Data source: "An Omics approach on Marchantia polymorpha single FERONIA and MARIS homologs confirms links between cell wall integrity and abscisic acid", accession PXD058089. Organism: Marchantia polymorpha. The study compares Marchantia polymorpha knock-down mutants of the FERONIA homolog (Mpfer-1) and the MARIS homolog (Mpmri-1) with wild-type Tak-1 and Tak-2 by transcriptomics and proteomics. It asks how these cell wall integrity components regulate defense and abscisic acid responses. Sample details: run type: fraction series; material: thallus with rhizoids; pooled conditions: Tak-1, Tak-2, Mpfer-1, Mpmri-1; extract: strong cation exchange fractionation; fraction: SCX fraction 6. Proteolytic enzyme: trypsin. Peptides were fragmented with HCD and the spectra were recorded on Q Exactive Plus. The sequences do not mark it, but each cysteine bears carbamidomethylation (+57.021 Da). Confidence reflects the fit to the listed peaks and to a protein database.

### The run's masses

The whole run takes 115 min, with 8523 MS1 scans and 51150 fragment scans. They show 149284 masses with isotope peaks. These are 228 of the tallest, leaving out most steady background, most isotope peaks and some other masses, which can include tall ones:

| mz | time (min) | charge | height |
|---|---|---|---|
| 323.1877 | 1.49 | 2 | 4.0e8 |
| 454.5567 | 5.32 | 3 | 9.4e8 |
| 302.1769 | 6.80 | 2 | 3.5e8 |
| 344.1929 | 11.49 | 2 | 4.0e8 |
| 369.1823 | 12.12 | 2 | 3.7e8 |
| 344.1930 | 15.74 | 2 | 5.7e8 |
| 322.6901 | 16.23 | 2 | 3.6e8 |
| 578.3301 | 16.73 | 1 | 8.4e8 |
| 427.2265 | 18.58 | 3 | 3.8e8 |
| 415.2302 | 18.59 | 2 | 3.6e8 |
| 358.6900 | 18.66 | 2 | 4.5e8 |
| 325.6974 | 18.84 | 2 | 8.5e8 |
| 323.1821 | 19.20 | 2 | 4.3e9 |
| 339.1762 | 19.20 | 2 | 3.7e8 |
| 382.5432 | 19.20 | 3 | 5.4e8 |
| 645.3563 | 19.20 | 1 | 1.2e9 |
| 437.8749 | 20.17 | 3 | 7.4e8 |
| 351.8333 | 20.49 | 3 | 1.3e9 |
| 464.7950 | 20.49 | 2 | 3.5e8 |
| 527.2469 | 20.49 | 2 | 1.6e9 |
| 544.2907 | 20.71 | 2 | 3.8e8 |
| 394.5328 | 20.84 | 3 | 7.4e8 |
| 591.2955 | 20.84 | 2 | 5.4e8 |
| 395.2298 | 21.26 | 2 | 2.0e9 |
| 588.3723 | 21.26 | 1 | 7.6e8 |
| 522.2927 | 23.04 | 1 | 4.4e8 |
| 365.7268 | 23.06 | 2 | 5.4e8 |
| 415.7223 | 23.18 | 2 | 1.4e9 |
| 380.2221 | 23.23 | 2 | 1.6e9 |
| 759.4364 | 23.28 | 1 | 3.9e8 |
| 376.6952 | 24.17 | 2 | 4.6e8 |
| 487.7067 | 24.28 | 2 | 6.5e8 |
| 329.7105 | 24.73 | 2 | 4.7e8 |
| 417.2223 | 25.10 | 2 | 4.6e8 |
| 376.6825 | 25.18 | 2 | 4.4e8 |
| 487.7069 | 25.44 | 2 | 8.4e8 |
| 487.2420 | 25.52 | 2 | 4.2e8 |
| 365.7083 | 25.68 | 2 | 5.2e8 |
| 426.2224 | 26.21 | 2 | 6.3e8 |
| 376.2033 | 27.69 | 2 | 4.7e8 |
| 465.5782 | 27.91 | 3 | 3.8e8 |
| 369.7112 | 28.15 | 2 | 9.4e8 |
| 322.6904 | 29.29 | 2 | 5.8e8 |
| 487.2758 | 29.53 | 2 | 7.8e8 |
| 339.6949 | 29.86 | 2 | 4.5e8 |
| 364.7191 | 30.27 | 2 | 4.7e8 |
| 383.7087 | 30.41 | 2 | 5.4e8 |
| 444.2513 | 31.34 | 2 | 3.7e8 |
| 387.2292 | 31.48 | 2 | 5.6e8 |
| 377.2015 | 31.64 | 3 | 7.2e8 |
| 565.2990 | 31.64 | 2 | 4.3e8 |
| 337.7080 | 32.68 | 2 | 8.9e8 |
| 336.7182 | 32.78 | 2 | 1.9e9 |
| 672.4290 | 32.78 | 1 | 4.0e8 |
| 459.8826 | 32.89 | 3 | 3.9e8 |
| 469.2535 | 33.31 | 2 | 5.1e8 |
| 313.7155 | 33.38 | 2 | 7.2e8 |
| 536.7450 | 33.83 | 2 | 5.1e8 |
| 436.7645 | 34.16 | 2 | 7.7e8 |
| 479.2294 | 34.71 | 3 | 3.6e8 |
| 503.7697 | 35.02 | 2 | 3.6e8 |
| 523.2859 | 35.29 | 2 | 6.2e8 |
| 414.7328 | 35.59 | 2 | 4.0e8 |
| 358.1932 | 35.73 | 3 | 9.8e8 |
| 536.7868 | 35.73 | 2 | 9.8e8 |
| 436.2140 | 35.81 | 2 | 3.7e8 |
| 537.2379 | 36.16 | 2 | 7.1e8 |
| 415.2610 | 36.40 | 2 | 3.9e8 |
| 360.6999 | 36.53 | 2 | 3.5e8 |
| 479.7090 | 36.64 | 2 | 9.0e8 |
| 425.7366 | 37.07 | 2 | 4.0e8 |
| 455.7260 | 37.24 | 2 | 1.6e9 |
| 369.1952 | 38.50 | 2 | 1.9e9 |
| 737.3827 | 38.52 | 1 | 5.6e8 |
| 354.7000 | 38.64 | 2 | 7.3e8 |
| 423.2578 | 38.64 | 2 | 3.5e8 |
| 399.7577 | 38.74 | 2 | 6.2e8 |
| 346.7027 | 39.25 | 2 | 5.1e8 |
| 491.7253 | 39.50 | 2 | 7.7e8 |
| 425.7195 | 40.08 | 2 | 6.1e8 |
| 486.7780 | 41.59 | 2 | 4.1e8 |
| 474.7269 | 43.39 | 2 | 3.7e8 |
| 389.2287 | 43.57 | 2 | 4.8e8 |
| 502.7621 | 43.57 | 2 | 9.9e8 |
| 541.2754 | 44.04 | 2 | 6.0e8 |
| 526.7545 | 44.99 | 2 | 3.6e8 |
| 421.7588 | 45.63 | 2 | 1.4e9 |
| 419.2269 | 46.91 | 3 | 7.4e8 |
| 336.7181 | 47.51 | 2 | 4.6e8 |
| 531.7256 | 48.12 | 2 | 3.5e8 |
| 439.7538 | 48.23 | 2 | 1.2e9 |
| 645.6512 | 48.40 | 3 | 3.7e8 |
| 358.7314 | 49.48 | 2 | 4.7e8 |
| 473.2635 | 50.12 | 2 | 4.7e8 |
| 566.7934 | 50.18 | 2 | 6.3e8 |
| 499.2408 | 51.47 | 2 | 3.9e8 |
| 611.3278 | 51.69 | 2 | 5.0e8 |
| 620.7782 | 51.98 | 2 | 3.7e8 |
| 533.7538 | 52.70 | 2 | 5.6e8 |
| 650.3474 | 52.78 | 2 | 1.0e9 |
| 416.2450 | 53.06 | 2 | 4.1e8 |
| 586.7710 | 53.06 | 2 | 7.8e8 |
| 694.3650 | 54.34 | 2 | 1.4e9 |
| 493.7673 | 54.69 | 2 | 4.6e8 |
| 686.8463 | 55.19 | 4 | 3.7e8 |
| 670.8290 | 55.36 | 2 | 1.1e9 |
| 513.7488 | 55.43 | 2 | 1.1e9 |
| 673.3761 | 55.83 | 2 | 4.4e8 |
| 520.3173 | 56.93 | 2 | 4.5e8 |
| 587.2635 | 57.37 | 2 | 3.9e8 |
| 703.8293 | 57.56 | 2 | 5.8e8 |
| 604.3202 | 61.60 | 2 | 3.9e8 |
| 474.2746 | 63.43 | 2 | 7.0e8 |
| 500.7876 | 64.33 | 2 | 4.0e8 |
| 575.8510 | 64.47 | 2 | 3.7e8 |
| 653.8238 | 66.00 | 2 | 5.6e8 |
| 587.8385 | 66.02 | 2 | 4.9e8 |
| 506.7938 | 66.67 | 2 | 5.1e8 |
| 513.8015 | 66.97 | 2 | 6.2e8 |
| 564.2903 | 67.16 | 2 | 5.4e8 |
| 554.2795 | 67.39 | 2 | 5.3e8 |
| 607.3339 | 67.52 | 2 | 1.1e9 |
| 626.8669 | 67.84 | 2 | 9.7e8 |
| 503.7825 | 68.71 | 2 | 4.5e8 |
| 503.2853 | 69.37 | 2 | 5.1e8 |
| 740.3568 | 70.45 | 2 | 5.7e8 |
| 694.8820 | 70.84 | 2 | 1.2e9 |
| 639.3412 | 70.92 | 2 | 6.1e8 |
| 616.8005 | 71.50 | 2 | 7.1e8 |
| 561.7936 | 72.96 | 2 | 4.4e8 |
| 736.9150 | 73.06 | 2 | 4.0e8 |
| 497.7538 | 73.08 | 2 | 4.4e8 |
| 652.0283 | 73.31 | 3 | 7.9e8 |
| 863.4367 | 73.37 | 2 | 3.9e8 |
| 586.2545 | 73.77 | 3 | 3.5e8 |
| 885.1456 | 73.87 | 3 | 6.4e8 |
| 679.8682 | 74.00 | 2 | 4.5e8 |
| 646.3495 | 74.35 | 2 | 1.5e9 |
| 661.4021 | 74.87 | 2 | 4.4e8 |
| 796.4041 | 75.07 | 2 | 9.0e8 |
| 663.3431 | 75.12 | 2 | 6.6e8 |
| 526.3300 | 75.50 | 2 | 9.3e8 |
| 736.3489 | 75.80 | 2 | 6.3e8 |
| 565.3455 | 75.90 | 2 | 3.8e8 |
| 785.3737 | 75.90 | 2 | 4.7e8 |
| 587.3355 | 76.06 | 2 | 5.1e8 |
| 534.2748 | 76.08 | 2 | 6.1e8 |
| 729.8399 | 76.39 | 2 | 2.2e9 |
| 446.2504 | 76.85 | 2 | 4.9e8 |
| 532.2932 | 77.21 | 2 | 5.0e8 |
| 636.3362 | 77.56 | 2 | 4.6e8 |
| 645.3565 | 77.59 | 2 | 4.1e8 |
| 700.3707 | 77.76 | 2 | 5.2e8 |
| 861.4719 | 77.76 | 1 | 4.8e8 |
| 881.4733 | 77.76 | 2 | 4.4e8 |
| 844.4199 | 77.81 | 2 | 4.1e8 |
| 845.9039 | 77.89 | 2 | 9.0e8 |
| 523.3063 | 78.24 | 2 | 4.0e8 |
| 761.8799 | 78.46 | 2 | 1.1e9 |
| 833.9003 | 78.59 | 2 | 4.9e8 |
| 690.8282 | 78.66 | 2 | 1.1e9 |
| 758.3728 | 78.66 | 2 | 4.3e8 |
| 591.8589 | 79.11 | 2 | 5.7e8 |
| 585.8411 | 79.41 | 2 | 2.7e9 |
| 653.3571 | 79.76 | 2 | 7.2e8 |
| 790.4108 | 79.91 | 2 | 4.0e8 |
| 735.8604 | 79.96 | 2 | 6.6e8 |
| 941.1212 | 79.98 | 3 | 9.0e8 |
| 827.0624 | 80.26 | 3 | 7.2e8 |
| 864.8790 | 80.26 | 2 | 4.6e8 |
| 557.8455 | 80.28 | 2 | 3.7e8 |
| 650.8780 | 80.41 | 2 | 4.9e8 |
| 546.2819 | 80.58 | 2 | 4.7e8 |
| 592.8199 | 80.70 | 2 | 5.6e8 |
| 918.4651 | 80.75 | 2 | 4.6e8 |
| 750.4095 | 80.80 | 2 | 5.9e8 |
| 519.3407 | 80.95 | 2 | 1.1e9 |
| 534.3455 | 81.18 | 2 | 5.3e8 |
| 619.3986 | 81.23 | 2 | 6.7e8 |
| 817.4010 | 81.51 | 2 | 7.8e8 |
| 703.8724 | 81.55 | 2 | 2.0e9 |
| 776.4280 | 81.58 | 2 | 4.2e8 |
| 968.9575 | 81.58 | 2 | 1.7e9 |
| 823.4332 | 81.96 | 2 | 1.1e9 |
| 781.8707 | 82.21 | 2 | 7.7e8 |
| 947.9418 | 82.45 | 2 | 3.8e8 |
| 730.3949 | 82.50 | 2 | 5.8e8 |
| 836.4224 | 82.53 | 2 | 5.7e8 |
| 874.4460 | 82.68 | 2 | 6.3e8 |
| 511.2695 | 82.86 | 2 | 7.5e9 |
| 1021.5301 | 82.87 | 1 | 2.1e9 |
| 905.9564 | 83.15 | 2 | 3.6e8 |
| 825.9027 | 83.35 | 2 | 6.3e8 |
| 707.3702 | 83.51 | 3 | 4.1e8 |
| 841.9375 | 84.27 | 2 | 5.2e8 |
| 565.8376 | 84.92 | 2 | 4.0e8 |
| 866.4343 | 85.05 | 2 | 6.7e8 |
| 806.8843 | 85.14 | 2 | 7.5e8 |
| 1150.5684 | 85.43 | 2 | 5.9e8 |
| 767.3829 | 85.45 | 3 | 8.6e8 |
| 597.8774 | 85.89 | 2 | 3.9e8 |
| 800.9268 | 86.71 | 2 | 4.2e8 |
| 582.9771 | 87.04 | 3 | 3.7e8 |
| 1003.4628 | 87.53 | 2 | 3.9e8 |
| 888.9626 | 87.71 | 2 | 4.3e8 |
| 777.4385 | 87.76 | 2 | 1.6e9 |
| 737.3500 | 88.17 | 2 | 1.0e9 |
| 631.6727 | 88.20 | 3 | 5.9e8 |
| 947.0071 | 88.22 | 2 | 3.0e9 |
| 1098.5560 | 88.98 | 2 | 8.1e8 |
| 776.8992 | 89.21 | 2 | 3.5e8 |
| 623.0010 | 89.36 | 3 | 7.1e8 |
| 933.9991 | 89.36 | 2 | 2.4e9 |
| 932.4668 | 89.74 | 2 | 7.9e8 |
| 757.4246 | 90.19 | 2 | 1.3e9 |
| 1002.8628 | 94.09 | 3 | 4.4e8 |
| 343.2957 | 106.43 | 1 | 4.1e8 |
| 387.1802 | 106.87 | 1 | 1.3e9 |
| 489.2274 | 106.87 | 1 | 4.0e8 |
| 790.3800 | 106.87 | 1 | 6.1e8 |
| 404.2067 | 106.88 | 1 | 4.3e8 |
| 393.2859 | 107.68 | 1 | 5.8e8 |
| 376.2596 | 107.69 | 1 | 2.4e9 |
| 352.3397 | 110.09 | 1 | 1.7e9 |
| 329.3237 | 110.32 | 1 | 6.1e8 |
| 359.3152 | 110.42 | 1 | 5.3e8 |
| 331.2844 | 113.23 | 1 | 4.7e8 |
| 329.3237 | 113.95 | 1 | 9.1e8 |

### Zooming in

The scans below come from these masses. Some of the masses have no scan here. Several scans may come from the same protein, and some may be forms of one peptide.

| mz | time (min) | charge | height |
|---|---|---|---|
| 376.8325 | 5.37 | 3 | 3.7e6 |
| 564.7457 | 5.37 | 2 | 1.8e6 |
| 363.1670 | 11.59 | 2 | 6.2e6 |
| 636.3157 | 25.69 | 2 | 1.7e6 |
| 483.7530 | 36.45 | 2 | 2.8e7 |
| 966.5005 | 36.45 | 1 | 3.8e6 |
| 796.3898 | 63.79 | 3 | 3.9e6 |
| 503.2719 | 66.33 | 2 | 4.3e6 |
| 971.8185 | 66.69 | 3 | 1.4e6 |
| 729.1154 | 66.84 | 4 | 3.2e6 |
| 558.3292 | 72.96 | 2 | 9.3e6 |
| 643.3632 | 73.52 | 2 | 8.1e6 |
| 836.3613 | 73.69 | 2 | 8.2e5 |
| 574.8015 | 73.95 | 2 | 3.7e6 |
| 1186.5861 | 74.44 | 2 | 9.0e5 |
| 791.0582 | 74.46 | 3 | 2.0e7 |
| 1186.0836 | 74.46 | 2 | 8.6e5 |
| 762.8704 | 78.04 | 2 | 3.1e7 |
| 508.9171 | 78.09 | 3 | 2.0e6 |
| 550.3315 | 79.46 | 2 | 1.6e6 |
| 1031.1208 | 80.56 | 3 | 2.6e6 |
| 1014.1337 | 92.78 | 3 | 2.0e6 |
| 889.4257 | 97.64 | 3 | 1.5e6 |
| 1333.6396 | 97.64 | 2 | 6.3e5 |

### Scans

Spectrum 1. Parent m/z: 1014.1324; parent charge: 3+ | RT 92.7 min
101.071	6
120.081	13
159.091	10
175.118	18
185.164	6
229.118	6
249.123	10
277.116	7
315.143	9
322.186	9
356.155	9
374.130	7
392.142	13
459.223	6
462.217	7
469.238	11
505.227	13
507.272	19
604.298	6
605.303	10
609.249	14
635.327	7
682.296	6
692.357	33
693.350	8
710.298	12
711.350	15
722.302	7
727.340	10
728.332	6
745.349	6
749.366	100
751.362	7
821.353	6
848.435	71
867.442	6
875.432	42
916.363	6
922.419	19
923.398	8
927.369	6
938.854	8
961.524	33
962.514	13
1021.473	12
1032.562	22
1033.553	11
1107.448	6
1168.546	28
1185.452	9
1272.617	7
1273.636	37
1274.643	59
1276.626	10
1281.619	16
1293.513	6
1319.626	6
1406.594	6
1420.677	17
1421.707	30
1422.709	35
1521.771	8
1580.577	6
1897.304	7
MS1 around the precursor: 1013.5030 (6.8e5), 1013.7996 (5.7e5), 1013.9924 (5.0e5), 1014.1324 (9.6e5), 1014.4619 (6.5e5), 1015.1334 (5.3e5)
Possible identities:
1) GAWFM[+15.9949]TPDGQADLDDEELAIVGGQGQFR as its M+1 isotope | 99%
Protein: Dirigent protein (AXG93_777s1060, A0A176VNV7)
Assignments:
- a2, 101.071
- imm(F), 120.081
- imm(W), 159.091
- y1, 175.118
- internal DL, 229.118
- b3, 315.143
- y2, 322.186
- b4, 462.217
- y4, 507.272
- b5, 609.249
- y5, 635.327
- a6, 682.296
- y6, 692.357
- y13-H2O(2+), 693.350
- b6, 710.298
- y7, 749.366
- y14-NH3(2+), 751.362
- y8, 848.435
- y9, 961.524
- y10, 1032.562
- b10, 1107.448
- b12, 1293.513
- b13, 1406.594

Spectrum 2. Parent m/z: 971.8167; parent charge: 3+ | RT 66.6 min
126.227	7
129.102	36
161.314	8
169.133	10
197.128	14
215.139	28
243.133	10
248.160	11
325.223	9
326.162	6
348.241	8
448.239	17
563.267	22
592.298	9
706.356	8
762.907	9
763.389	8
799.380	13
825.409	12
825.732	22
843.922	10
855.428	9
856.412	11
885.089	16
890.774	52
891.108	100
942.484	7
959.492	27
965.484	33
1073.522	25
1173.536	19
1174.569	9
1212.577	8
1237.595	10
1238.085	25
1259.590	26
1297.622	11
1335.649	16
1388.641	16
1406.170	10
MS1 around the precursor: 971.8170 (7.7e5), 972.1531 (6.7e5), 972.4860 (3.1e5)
Possible identities:
1) EIPVKEASNEEAKVEGENPVTVDAETK as its M+1 isotope | 99%
Protein: Cytochrome b5 heme-binding domain-containing protein (AXG93_4368s1010, A0A176VZI5)
Assignments:
- y1-H2O, 129.102
- internal PV-CO, 169.133
- internal PV, 197.128
- a2, 215.139
- b2, 243.133
- y2, 248.160
- internal PVK, 325.223
- y4, 448.239
- y5, 563.267
- b14(2+), 762.907
- y7, 763.389
- y16(2+), 843.922
- y25(3+), 890.774
- y25(3+) iso1, 891.108
- y9-NH3, 942.484
- y9, 959.492
- precursor-H2O(3+), 965.484
- y20(2+), 1073.522
- y22(2+), 1173.536
- y23(2+), 1237.595
- y12, 1259.590
- b12, 1297.622
- y25(2+), 1335.649
- y13, 1388.641

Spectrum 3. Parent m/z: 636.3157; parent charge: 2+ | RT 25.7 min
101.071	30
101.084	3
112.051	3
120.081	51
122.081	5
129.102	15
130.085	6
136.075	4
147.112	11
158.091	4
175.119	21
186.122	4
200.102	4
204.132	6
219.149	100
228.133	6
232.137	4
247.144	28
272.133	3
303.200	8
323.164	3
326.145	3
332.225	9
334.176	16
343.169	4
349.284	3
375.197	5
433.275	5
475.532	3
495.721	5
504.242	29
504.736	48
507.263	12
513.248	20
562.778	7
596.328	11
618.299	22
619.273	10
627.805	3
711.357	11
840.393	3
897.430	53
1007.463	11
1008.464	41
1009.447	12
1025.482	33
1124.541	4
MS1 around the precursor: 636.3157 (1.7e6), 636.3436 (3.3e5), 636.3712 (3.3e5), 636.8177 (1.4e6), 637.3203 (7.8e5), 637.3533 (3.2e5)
Possible identities:
1) FVQGEDYTGKK | 98%
Protein: Flavin-containing monooxygenase (MARPO_0122s0026, A0A2R6W9R8)
Assignments:
- imm(Q), 101.071
- imm(F), 120.081
- y1-H2O, 129.102
- y1-NH3, 130.085
- imm(Y), 136.075
- y1, 147.112
- internal GK, 186.122
- a2, 219.149
- internal VQ, 228.133
- b2, 247.144
- y3, 332.225
- b3, 375.197
- y4, 433.275
- y9-H2O(2+), 504.242
- y9-NH3(2+), 504.736
- y9(2+), 513.248
- y10(2+), 562.778
- y5, 596.328
- precursor-NH3(2+), 627.805
- y6, 711.357
- y7, 840.393
- y8, 897.430
- y9-H2O, 1007.463
- y9-NH3, 1008.464
- y9, 1025.482
- y10, 1124.541

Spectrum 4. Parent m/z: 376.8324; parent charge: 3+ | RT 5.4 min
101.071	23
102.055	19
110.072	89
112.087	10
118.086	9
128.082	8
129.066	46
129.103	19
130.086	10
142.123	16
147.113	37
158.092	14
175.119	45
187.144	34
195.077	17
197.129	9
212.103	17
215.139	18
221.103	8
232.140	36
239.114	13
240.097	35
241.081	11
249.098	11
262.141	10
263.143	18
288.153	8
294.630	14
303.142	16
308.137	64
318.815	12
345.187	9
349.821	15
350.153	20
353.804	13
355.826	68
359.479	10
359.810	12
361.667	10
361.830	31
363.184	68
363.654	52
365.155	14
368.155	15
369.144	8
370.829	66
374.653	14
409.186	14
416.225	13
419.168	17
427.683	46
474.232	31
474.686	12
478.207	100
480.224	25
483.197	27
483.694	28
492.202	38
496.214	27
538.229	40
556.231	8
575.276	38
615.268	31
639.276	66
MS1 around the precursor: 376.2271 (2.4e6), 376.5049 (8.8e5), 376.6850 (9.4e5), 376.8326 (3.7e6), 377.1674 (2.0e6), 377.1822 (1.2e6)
Possible identities:
1) QQEQHDMGR | 99%
Protein: Flavin-containing monooxygenase (MARPO_0122s0026, A0A2R6W9R8)
Assignments:
- a1, 101.071
- imm(E), 102.055
- imm(H), 110.072
- imm(R-NH3), 112.087
- y1-NH3, 158.092
- y1, 175.119
- y2, 232.140
- b2-H2O, 239.114
- b2-NH3, 240.097
- y5(2+), 308.137
- y3, 363.184
- y6-NH3(2+), 363.654
- b3-H2O, 368.155
- b3-NH3, 369.144
- precursor-H2O(3+), 370.829
- b6-H2O(2+), 374.653
- y7-H2O(2+), 427.683
- y4, 478.207
- y8-NH3(2+), 492.202
- b4-H2O, 496.214
- y5, 615.268

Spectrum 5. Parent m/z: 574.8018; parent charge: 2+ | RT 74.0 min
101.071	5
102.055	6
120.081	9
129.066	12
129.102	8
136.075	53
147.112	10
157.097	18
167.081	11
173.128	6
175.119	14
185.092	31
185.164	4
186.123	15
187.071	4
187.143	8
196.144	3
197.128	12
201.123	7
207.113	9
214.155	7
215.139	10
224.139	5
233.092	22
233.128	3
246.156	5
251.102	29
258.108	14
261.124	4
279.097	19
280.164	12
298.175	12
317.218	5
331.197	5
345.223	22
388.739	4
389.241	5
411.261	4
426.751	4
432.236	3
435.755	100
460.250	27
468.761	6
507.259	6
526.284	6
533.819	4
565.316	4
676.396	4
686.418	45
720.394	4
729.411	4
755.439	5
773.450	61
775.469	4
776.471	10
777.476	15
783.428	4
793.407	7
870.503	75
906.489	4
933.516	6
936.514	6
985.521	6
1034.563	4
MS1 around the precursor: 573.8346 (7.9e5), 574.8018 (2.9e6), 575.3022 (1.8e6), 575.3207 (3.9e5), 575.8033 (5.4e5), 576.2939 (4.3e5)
Possible identities:
1) YDPSLLDVAR | 99%
Protein: SET domain-containing protein (AXG93_2255s1040, A0A176W8Z6)
Assignments:
- imm(Y), 136.075
- internal PS-CO, 157.097
- internal PS-H2O, 167.081
- internal SL-CO, 173.128
- y1, 175.119
- internal PS, 185.092
- internal SL, 201.123
- y2, 246.156
- a2, 251.102
- b2, 279.097
- internal PSL-H2O, 280.164
- internal PSL, 298.175
- y3, 345.223
- internal PSLL, 411.261
- y8-H2O(2+), 426.751
- y8(2+), 435.755
- y4, 460.250
- internal PSLLD, 526.284
- y6, 686.418
- y7-H2O, 755.439
- y7, 773.450
- y8, 870.503
- y9, 985.521

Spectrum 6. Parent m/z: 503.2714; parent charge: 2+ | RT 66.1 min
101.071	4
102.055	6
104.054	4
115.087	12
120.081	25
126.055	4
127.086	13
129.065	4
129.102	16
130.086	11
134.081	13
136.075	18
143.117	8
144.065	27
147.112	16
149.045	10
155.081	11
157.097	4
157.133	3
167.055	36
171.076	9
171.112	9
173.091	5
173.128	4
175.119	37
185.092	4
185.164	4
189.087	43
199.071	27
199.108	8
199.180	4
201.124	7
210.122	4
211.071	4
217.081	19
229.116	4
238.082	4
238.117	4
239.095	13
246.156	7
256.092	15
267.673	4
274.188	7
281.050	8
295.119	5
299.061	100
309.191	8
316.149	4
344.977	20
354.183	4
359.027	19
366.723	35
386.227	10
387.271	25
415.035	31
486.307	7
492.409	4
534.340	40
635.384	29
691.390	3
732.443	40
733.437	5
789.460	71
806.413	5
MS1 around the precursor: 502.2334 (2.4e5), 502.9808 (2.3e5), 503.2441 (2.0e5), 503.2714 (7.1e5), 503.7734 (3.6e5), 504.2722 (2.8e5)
Possible identities:
1) DTGPTFLVR | 99%
Protein: Agmatine deiminase (AXG93_4188s1040, A0A176WF05)
Assignments:
- imm(F), 120.081
- internal GP-CO, 127.086
- internal GP, 155.081
- internal PT-CO, 171.112
- y1, 175.119
- a2, 189.087
- b2-H2O, 199.071
- internal PT, 199.108
- b2, 217.081
- b3-H2O, 256.092
- y4(2+), 267.673
- y2, 274.188
- y5-H2O(2+), 309.191
- y6(2+), 366.723
- y7-H2O(2+), 386.227
- y3, 387.271
- y4, 534.340
- y5, 635.384
- y6, 732.443
- y7, 789.460

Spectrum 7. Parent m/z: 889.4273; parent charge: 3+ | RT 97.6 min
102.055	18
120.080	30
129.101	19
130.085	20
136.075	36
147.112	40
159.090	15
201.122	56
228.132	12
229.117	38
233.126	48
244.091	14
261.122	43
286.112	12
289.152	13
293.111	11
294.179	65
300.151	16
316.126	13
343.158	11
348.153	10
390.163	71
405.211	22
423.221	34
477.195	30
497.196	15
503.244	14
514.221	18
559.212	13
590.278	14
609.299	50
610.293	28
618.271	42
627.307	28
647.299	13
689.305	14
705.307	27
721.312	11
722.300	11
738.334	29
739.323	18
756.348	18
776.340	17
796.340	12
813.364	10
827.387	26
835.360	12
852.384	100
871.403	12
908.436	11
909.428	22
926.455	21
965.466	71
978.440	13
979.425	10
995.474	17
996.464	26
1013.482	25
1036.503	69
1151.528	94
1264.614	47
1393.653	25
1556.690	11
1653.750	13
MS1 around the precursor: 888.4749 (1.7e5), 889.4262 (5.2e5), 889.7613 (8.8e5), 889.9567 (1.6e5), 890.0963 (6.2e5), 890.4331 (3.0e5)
Possible identities:
1) DLNGNLEGLSPYELDALNEWEFK | 99%
Protein: Cytochrome b5 heme-binding domain-containing protein (AXG93_4368s1010, A0A176VZI5)
Assignments:
- imm(E), 102.055
- imm(F), 120.080
- y1-H2O, 129.101
- y1-NH3, 130.085
- imm(Y), 136.075
- y1, 147.112
- imm(W), 159.090
- a2, 201.122
- internal LN, 228.132
- b2, 229.117
- internal PY-CO, 233.126
- internal NE, 244.091
- internal PY, 261.122
- internal NGN, 286.112
- internal YE, 293.111
- y2, 294.179
- internal LEG, 300.151
- internal EW, 316.126
- b3, 343.158
- internal SPY, 348.153
- internal PYE, 390.163
- y3-H2O, 405.211
- y3, 423.221
- internal SPYE, 477.195
- b5-NH3, 497.196
- internal PYEL, 503.244
- b5, 514.221
- internal NEWE, 559.212
- y4, 609.299
- internal PYELD, 618.271
- b6, 627.307
- internal PYELDA, 689.305
- y5-NH3, 721.312
- y5, 738.334
- b7-NH3, 739.323
- b7, 756.348
- b8-NH3, 796.340
- b8, 813.364
- y13(2+), 827.387
- y6-NH3, 835.360
- y6, 852.384
- b9-H2O, 908.436
- b9-NH3, 909.428
- b9, 926.455
- y7, 965.466
- b10-H2O, 995.474
- b10-NH3, 996.464
- b10, 1013.482
- y8, 1036.503
- y9, 1151.528
- y10, 1264.614
- y11, 1393.653

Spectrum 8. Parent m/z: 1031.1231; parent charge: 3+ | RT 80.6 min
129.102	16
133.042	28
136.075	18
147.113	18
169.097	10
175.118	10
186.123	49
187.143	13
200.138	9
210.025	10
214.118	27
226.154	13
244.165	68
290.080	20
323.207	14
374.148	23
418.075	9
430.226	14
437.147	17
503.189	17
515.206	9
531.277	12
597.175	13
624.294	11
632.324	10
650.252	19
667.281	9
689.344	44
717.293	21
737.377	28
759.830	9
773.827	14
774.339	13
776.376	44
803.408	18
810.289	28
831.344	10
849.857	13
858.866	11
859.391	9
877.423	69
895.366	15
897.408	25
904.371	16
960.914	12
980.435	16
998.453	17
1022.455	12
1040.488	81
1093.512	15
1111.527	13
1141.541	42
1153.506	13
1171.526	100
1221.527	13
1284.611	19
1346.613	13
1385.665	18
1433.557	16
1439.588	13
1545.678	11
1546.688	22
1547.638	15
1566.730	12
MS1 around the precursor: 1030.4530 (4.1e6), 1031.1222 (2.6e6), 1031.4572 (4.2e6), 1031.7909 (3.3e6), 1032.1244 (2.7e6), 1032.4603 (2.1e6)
Possible identities:
1) NVCEFCPPKGEDICTIMYTSGTTGEPK | 99%
Protein: Long-chain-fatty-acid--CoA ligase (Mp_7g01380, A0AAF6BV11)
Assignments:
- y1-H2O, 129.102
- imm(C(cam)), 133.042
- imm(Y), 136.075
- y1, 147.113
- a2, 186.123
- b2, 214.118
- y2-H2O, 226.154
- y2, 244.165
- internal CE, 290.080
- internal PPK, 323.207
- b3, 374.148
- y4, 430.226
- internal CEF, 437.147
- b4, 503.189
- y5, 531.277
- internal CEFC, 597.175
- internal PPKGED, 624.294
- y6, 632.324
- b5, 650.252
- y7, 689.344
- b12(2+), 717.293
- b13(2+), 773.827
- y8, 776.376
- b6, 810.289
- y9, 877.423
- b15-H2O(2+), 895.366
- b15(2+), 904.371
- b16(2+), 960.914
- y18(2+), 980.435
- y10, 1040.488
- y21(2+), 1141.541
- y11-H2O, 1153.506
- y11, 1171.526
- y12, 1284.611
- y13, 1385.665
- y14, 1545.678

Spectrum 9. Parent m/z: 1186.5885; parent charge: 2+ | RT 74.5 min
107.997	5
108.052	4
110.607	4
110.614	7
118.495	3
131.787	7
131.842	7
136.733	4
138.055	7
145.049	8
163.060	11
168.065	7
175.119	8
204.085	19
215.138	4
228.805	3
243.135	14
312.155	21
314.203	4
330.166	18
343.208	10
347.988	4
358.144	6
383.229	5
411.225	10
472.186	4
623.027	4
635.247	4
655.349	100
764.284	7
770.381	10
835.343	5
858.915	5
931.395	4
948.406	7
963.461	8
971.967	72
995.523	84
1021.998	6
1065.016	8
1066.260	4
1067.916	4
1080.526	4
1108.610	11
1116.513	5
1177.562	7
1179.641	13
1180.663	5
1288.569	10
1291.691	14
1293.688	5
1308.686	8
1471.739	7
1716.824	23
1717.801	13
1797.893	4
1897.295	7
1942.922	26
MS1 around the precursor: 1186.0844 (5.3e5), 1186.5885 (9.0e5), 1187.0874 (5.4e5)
Possible identities:
1) LESVPEMNYEALPKDPNTPAR as its M+1 isotope | 99%
Protein: Long-chain-fatty-acid--CoA ligase (Mp_7g01380, A0AAF6BV11)
Assignments:
- y1, 175.119
- a2, 215.138
- b2, 243.135
- b3-H2O, 312.155
- b3, 330.166
- y3, 343.208
- internal PEM, 358.144
- b4-H2O, 411.225
- internal PEMN, 472.186
- internal PEMNY, 635.247
- y6, 655.349
- y7, 770.381
- b15(2+), 858.915
- y17-NH3(2+), 963.461
- y17(2+), 971.967
- y9, 995.523
- y19(2+), 1065.016
- y10, 1108.610
- precursor-NH3(2+), 1177.562
- y11, 1179.641
- y12, 1308.686
- y13, 1471.739
- b15, 1716.824
- y17, 1942.922

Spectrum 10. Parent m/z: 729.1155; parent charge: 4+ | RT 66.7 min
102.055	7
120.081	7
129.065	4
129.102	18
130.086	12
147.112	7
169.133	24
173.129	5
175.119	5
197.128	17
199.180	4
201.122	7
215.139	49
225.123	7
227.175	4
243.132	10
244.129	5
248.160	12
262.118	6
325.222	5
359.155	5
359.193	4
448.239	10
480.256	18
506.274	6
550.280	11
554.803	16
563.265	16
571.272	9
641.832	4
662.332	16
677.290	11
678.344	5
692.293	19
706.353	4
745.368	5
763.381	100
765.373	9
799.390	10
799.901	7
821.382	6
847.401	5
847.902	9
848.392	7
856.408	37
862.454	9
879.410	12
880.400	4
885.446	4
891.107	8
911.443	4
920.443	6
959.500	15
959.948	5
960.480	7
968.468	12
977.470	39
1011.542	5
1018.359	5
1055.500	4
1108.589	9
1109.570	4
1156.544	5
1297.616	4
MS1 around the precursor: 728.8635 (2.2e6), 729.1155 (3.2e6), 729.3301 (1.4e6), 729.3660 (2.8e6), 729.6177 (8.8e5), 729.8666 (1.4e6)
Possible identities:
1) EIPVKEASNEEAKVEGENPVTVDAETK as its M+1 isotope | 90%
Protein: Cytochrome b5 heme-binding domain-containing protein (AXG93_4368s1010, A0A176VZI5)
Assignments:
- a1, 102.055
- y1-H2O, 129.102
- y1-NH3, 130.086
- y1, 147.112
- internal PV-CO, 169.133
- internal VT-CO, 173.129
- internal PV, 197.128
- internal VT, 201.122
- a2, 215.139
- b2-H2O, 225.123
- b2, 243.132
- y2, 248.160
- internal PVK, 325.222
- y3-H2O, 359.193
- y4, 448.239
- y9(2+), 480.256
- y5, 563.265
- y6, 662.332
- y7-H2O, 745.368
- y7, 763.381
- y15-NH3(2+), 799.901
- y8, 862.454
- b17-H2O(2+), 911.443
- b17(2+), 920.443
- y9, 959.500
- b18-H2O(2+), 968.468
- b18(2+), 977.470
- b12, 1297.616

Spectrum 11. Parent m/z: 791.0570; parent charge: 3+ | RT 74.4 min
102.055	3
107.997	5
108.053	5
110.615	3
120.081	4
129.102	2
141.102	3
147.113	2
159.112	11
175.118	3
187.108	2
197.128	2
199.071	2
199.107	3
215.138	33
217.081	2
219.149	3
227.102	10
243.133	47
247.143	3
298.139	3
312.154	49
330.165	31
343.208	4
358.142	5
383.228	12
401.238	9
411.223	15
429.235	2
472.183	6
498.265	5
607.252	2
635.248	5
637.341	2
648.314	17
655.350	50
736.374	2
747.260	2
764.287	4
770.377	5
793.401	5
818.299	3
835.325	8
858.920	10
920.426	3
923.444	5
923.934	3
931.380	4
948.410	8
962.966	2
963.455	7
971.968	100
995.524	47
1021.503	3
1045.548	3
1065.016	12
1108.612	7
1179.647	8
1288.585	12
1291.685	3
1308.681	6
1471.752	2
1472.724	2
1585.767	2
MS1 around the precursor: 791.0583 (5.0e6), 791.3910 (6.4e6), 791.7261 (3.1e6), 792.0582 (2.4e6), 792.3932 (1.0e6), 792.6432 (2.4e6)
Possible identities:
1) LESVPEMNYEALPKDPNTPAR | 99%
Protein: Long-chain-fatty-acid--CoA ligase (Mp_7g01380, A0AAF6BV11)
Assignments:
- imm(E), 102.055
- internal SV-CO, 159.112
- y1, 175.118
- internal SV, 187.108
- internal VP, 197.128
- internal ES-H2O, 199.071
- internal TP, 199.107
- a2, 215.138
- internal ES, 217.081
- internal PE, 227.102
- b2, 243.133
- b3-H2O, 312.154
- b3, 330.165
- y3, 343.208
- internal PEM, 358.142
- a4, 401.238
- b4-H2O, 411.223
- b4, 429.235
- internal PEMN, 472.183
- y9(2+), 498.265
- internal PEMNY, 635.248
- y6-H2O, 637.341
- y6, 655.350
- y13(2+), 736.374
- internal PEMNYE, 764.287
- y7, 770.377
- y14(2+), 793.401
- y16(2+), 923.444
- y17-H2O(2+), 962.966
- y17-NH3(2+), 963.455
- y17(2+), 971.968
- y9, 995.524
- y18(2+), 1021.503
- y19(2+), 1065.016
- y10, 1108.612
- y11, 1179.647
- y12, 1308.681
- y13, 1471.752

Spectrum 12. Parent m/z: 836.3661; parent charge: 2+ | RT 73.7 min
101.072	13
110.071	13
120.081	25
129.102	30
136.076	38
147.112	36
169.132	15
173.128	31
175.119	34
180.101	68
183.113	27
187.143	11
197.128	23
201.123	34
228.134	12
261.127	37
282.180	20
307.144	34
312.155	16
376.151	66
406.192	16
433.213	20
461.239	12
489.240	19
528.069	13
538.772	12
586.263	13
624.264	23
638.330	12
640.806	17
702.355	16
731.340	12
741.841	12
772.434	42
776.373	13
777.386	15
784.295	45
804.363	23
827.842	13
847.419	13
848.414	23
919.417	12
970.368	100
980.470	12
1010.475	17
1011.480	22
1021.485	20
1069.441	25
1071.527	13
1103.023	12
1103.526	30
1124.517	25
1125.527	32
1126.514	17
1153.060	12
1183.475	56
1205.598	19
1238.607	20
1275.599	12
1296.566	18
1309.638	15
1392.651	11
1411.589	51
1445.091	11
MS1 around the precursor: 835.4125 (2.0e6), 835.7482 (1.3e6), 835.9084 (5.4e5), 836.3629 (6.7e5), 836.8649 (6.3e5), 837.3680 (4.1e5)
Possible identities:
1) LM[+15.9949]DLNVWCSTECK | 99%
Protein: Flavin-containing monooxygenase (MARPO_0122s0026, A0A2R6W9R8)
Assignments:
- y1-H2O, 129.102
- y1, 147.112
- b2-CH4SO, 197.128
- b2, 261.127
- y2, 307.144
- b3-CH4SO, 312.155
- b3, 376.151
- a4, 461.239
- b4, 489.240
- b5-NH3, 586.263
- y5, 624.264
- b6, 702.355
- y6, 784.295
- precursor-CH4SO(2+), 804.363
- precursor-NH3(2+), 827.842
- y7, 970.368
- y8, 1069.441
- y9, 1183.475
- y10, 1296.566
- y11, 1411.589

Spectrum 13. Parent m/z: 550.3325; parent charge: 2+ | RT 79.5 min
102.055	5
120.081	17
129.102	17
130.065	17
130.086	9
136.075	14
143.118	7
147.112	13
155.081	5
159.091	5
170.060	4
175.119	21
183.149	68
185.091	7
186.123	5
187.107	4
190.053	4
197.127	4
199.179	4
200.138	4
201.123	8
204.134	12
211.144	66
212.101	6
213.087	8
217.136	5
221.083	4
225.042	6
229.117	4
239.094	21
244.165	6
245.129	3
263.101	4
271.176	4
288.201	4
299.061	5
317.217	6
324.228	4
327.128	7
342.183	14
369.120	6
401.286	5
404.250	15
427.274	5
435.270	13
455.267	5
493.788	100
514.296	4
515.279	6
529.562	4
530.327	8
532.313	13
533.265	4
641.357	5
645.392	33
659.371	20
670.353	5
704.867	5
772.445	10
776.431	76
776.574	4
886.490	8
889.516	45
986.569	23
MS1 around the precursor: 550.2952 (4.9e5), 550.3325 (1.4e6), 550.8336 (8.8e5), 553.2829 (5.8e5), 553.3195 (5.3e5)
Possible identities:
1) IPLMIQSLGK | 99%
Protein: Long-chain-fatty-acid--CoA ligase (Mp_7g01380, A0AAF6BV11)
Assignments:
- y1-H2O, 129.102
- y1-NH3, 130.086
- y1, 147.112
- a2, 183.149
- y2-H2O, 186.123
- y2-NH3, 187.107
- internal SL, 201.123
- y2, 204.134
- b2, 211.144
- internal LM-CO, 217.136
- internal LM, 245.129
- y3, 317.217
- b3, 324.228
- internal PLM, 342.183
- y4, 404.250
- a4, 427.274
- b4, 455.267
- y9(2+), 493.788
- y5-H2O, 514.296
- y5-NH3, 515.279
- y5, 532.313
- y6, 645.392
- y7, 776.431
- y8, 889.516
- y9, 986.569

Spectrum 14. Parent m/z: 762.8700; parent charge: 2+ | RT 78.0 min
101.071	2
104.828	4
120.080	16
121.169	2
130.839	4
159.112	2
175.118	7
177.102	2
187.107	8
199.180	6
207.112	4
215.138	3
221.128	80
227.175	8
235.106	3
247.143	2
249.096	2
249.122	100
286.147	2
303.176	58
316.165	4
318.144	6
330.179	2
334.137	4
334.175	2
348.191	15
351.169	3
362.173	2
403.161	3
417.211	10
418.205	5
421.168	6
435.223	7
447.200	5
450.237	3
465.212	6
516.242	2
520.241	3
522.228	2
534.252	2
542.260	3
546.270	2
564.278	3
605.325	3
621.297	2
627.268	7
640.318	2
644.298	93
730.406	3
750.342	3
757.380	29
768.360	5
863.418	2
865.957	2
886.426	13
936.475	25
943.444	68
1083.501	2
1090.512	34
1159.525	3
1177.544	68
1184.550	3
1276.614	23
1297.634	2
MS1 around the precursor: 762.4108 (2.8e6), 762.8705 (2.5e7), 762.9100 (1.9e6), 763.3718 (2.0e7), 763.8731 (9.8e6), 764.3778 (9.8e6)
Possible identities:
1) TFVSFGEIPEDQR | 99%
Protein: Long-chain-fatty-acid--CoA ligase (Mp_7g01380, A0AAF6BV11)
Assignments:
- imm(Q), 101.071
- imm(F), 120.080
- internal VS-CO, 159.112
- y1, 175.118
- internal VS, 187.107
- internal SF-CO, 207.112
- a2, 221.128
- internal SF, 235.106
- internal FV, 247.143
- b2, 249.122
- y2-NH3, 286.147
- y2, 303.176
- internal FVS-H2O, 316.165
- b3-H2O, 330.179
- internal FGE, 334.137
- internal FVS, 334.175
- b3, 348.191
- b4-H2O, 417.211
- y3, 418.205
- internal SFGE, 421.168
- b4, 435.223
- b5-H2O, 564.278
- b6-H2O, 621.297
- y5-NH3, 627.268
- y5, 644.298
- b7-H2O, 750.342
- y6, 757.380
- b7, 768.360
- y7, 886.426
- y8, 943.444
- y9, 1090.512
- y10-H2O, 1159.525
- y10, 1177.544
- y11, 1276.614

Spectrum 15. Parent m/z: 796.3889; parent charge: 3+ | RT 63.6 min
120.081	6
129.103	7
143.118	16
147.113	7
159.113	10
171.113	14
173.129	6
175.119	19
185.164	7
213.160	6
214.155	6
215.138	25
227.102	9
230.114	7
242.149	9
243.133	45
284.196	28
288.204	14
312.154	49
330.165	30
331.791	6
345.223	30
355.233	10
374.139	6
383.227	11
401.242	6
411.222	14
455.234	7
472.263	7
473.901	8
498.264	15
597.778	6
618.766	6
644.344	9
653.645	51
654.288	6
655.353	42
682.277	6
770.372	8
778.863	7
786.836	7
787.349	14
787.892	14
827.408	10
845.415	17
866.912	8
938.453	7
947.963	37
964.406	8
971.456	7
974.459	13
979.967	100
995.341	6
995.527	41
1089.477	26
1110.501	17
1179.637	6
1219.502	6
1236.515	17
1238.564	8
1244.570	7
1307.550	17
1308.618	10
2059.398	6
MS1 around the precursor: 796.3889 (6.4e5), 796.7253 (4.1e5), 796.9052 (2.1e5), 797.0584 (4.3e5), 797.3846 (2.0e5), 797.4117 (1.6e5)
Compared with scan 11, this peptide measures about 16.00 Da heavier. Recurring here: that scan's b2, b3, y1, y6, y7, y9, y9(2+) and y11. Shifted by that mass, divided by the ion's charge: that scan's y17(2+) to 979.967.
Possible identities:
1) LESVPEM[+15.9949]NYEALPKDPNTPAR | 90%
Protein: Long-chain-fatty-acid--CoA ligase (Mp_7g01380, A0AAF6BV11)
Assignments:
- y1, 175.119
- a2, 215.138
- internal PE, 227.102
- b2, 243.133
- b3-H2O, 312.154
- b3, 330.165
- internal PEM[+15.9949], 374.139
- b4-H2O, 411.222
- y9(2+), 498.264
- y6, 655.353
- y7, 770.372
- b15(2+), 866.912
- y17-CH4SO(2+), 947.963
- y17-NH3(2+), 971.456
- y17(2+), 979.967
- y9, 995.527
- y11, 1179.637

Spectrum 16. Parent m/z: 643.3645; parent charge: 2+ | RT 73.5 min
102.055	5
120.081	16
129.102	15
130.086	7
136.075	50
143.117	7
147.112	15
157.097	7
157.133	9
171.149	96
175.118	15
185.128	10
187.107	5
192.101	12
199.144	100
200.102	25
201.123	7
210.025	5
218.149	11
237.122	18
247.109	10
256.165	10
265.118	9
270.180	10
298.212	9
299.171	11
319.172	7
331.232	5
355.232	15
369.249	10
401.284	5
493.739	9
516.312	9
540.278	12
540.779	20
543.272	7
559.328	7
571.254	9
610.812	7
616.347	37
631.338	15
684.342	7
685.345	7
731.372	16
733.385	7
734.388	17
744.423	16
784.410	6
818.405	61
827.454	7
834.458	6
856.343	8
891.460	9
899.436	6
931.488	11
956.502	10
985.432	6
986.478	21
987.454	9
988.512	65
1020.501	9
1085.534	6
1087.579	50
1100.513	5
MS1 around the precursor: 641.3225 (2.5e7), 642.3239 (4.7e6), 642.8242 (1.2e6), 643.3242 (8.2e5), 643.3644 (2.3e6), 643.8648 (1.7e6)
Possible identities:
1) VVVGISDGPMLAK | 99%
Protein: Cytidyltransferase-like domain-containing protein (AXG93_1864s1180, A0A176WQW0)
Assignments:
- y1-H2O, 129.102
- y1-NH3, 130.086
- y1, 147.112
- internal VG, 157.097
- internal LA-CO, 157.133
- a2, 171.149
- internal LA, 185.128
- b2, 199.144
- y2-NH3, 201.123
- y2, 218.149
- internal VVG, 256.165
- internal VGI, 270.180
- b3, 298.212
- y3, 331.232
- b4, 355.232
- internal VVGI, 369.249
- y5, 559.328
- y6, 616.347
- y7, 731.372
- y8, 818.405
- y9, 931.488
- y10, 988.512
- y11, 1087.579
Looks chimeric with: YTEM[+15.9949]LDDIIR, charge 2, m/z 642.81; its peaks: y1 175.118, b2 265.118, y3 401.284, y4 516.312, y5 631.338, y6 744.423, y7 891.460, y8 1020.501

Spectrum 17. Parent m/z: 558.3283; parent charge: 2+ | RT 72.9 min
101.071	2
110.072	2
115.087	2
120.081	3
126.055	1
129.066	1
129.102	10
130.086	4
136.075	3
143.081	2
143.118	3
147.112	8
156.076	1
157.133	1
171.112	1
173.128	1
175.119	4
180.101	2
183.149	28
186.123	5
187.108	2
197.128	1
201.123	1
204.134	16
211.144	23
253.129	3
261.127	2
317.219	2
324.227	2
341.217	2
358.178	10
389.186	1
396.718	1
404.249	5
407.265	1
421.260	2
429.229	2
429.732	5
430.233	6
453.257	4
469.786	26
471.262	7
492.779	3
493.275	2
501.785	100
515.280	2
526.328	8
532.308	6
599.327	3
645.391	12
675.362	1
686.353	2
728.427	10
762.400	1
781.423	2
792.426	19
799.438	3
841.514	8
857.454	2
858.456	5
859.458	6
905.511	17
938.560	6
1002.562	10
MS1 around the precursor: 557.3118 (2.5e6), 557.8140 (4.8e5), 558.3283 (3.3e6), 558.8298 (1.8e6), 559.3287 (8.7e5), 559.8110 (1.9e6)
Compared with scan 13, the neutral mass is about 15.99 Da heavier. Recurring here: scan 13's b2, b3, y1, y2, y3, y4, y5 and y6. Shifted by that mass, divided by the ion's charge: that scan's b4 to 471.262, y7 to 792.426, y8 to 905.511, y9 to 1002.562, y9(2+) to 501.785.
Possible identities:
1) IPLM[+15.9949]IQSLGK | 99%
Protein: Long-chain-fatty-acid--CoA ligase (Mp_7g01380, A0AAF6BV11)
Assignments:
- imm(Q), 101.071
- y1-H2O, 129.102
- y1-NH3, 130.086
- internal LG-CO, 143.118
- y1, 147.112
- internal LG, 171.112
- internal SL-CO, 173.128
- a2, 183.149
- y2-H2O, 186.123
- y2-NH3, 187.108
- internal SL, 201.123
- y2, 204.134
- b2, 211.144
- internal LM[+15.9949], 261.127
- y3, 317.219
- b3, 324.227
- internal PLM[+15.9949], 358.178
- internal M[+15.9949]IQ, 389.186
- y7(2+), 396.718
- y4, 404.249
- b4-CH4SO, 407.265
- y8-CH4SO(2+), 421.260
- y8(2+), 453.257
- y9-CH4SO(2+), 469.786
- b4, 471.262
- y9-H2O(2+), 492.779
- y9-NH3(2+), 493.275
- y9(2+), 501.785
- y5-NH3, 515.280
- precursor-CH4SO(2+), 526.328
- y5, 532.308
- y6, 645.391
- internal PLM[+15.9949]IQS, 686.353
- y7-CH4SO, 728.427
- b7-H2O, 781.423
- y7, 792.426
- b7, 799.438
- y8-CH4SO, 841.514
- y8, 905.511
- y9-CH4SO, 938.560
- y9, 1002.562

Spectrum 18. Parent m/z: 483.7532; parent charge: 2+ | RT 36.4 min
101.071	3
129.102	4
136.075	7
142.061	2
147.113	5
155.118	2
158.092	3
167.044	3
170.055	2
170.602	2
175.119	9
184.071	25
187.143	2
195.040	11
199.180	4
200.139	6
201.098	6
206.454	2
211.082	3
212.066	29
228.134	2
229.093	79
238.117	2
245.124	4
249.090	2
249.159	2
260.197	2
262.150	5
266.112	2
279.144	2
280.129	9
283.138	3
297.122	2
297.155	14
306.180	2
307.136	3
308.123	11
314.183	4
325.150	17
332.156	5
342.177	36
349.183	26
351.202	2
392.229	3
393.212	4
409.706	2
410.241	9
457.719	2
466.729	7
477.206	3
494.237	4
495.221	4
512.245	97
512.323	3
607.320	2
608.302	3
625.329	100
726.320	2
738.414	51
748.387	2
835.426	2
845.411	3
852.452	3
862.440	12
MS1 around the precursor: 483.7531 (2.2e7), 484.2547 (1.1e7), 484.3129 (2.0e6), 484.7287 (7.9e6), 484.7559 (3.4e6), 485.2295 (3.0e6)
Possible identities:
1) NNLLYSSR | 99%
Protein: Dirigent protein (AXG93_777s1060, A0A176VNV7)
Assignments:
- imm(Y), 136.075
- y1-NH3, 158.092
- y1, 175.119
- internal NL-CO, 200.139
- a2, 201.098
- b2-H2O, 211.082
- b2-NH3, 212.066
- internal NL, 228.134
- b2, 229.093
- y2-NH3, 245.124
- y2, 262.150
- a3, 314.183
- b3-NH3, 325.150
- y3-NH3, 332.156
- b3, 342.177
- y3, 349.183
- y4-H2O, 494.237
- y4-NH3, 495.221
- y4, 512.245
- y5-H2O, 607.320
- y5-NH3, 608.302
- y5, 625.329
- y6, 738.414
- y7-NH3, 835.426
- y7, 852.452

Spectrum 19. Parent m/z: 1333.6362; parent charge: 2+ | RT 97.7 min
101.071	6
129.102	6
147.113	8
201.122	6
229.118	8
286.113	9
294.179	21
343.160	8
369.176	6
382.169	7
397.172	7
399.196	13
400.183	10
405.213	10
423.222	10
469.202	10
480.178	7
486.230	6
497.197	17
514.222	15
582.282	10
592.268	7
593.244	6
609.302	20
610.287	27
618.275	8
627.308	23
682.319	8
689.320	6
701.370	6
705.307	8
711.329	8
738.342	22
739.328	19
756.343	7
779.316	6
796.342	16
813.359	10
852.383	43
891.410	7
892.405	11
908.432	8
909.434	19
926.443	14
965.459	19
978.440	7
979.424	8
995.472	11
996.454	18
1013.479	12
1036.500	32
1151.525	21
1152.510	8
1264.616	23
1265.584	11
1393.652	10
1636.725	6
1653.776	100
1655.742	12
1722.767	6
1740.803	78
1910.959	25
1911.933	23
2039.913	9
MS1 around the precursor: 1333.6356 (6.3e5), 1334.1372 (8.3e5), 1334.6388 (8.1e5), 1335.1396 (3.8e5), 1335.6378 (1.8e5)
Same neutral mass as scan 7, at another charge and at about the same time. Recurring here: that scan's y4, y5, y6, y7, y8, y9, y10 and y11.
Possible identities:
1) DLNGNLEGLSPYELDALNEWEFK | 99%
Protein: Cytochrome b5 heme-binding domain-containing protein (AXG93_4368s1010, A0A176VZI5)
Assignments:
- y1-H2O, 129.102
- y1, 147.113
- a2, 201.122
- b2, 229.118
- internal NGN, 286.113
- y2, 294.179
- b3, 343.160
- b4-H2O, 382.169
- internal LNGN, 399.196
- b4, 400.183
- y3-H2O, 405.213
- y3, 423.222
- a5, 486.230
- b5-NH3, 497.197
- b5, 514.222
- y4-NH3, 592.268
- y4, 609.302
- b6-NH3, 610.287
- internal PYELD, 618.275
- b6, 627.308
- y5, 738.342
- b7-NH3, 739.328
- b7, 756.343
- b8-NH3, 796.342
- b8, 813.359
- y6, 852.383
- b9-H2O, 908.432
- b9-NH3, 909.434
- b9, 926.443
- y7, 965.459
- b10-H2O, 995.472
- b10-NH3, 996.454
- b10, 1013.479
- y8, 1036.500
- y9, 1151.525
- y10, 1264.616
- y11, 1393.652
- y13-NH3, 1636.725
- y13, 1653.776
- y14-H2O, 1722.767
- y14, 1740.803
- y17, 2039.913

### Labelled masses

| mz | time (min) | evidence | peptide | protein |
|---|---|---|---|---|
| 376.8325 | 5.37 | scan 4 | QQEQHDMGR | Flavin-containing monooxygenase (A0A2R6W9R8) |
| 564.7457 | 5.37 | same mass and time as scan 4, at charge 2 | QQEQHDMGR | Flavin-containing monooxygenase (A0A2R6W9R8) |
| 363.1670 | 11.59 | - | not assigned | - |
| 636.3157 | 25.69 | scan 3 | FVQGEDYTGKK | Flavin-containing monooxygenase (A0A2R6W9R8) |
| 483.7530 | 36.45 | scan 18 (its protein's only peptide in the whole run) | NNLLYSSR | Dirigent protein (A0A176VNV7) (rests on one peptide) |
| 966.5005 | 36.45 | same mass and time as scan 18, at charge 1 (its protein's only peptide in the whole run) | NNLLYSSR | Dirigent protein (A0A176VNV7) (rests on one peptide) |
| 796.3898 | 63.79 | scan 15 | LESVPEM[+15.9949]NYEALPKDPNTPAR | Long-chain-fatty-acid--CoA ligase (A0AAF6BV11) |
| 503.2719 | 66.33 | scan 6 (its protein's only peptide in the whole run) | DTGPTFLVR | Agmatine deiminase (A0A176WF05) (rests on one peptide) |
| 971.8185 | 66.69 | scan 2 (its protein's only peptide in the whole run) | EIPVKEASNEEAKVEGENPVTVDAETK as its M+1 isotope | Cytochrome b5 heme-binding domain-containing protein (A0A176VZI5) (rests on one peptide) |
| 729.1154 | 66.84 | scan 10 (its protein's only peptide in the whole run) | EIPVKEASNEEAKVEGENPVTVDAETK as its M+1 isotope | Cytochrome b5 heme-binding domain-containing protein (A0A176VZI5) (rests on one peptide) |
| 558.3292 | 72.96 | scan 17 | IPLM[+15.9949]IQSLGK | Long-chain-fatty-acid--CoA ligase (A0AAF6BV11) |
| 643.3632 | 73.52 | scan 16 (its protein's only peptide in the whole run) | VVVGISDGPMLAK | Cytidyltransferase-like domain-containing protein (A0A176WQW0) (rests on one peptide) |
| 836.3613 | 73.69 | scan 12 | LM[+15.9949]DLNVWCSTECK | Flavin-containing monooxygenase (A0A2R6W9R8) |
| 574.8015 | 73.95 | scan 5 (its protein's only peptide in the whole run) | YDPSLLDVAR | SET domain-containing protein (A0A176W8Z6) (rests on one peptide) |
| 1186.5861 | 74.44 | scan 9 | LESVPEMNYEALPKDPNTPAR as its M+1 isotope | Long-chain-fatty-acid--CoA ligase (A0AAF6BV11) |
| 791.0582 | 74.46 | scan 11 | LESVPEMNYEALPKDPNTPAR | Long-chain-fatty-acid--CoA ligase (A0AAF6BV11) |
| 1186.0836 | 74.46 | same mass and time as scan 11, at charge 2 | LESVPEMNYEALPKDPNTPAR | Long-chain-fatty-acid--CoA ligase (A0AAF6BV11) |
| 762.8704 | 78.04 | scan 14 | TFVSFGEIPEDQR | Long-chain-fatty-acid--CoA ligase (A0AAF6BV11) |
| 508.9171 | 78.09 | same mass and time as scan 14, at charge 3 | TFVSFGEIPEDQR | Long-chain-fatty-acid--CoA ligase (A0AAF6BV11) |
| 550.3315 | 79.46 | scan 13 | IPLMIQSLGK | Long-chain-fatty-acid--CoA ligase (A0AAF6BV11) |
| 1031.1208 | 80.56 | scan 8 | NVCEFCPPKGEDICTIMYTSGTTGEPK | Long-chain-fatty-acid--CoA ligase (A0AAF6BV11) |
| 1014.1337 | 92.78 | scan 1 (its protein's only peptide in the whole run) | GAWFM[+15.9949]TPDGQADLDDEELAIVGGQGQFR as its M+1 isotope | Dirigent protein (A0A176VNV7) (rests on one peptide) |
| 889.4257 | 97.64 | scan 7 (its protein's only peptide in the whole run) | DLNGNLEGLSPYELDALNEWEFK | Cytochrome b5 heme-binding domain-containing protein (A0A176VZI5) (rests on one peptide) |
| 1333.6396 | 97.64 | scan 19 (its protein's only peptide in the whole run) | DLNGNLEGLSPYELDALNEWEFK | Cytochrome b5 heme-binding domain-containing protein (A0A176VZI5) (rests on one peptide) |

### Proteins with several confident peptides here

- Scans 1 and 18: 2 peptides of Dirigent protein (AXG93_777s1060, A0A176VNV7). These scans cover residues 120-127 and 173-200 of its 268 residues.
- Scans 2, 7, 10 and 19: 2 peptides of Cytochrome b5 heme-binding domain-containing protein (AXG93_4368s1010, A0A176VZI5). These scans cover residues 124-146 and 170-196 of its 199 residues.
- Scans 3, 4 and 12: 3 peptides of Flavin-containing monooxygenase (MARPO_0122s0026, A0A2R6W9R8). These scans cover residues 156-164, 252-264 and 328-338 of its 622 residues.
- Scans 8, 9, 11, 13, 14, 15 and 17: 4 peptides of Long-chain-fatty-acid--CoA ligase (Mp_7g01380, A0AAF6BV11). These scans cover residues 163-172, 179-191, 214-240 and 453-473 of its 666 residues.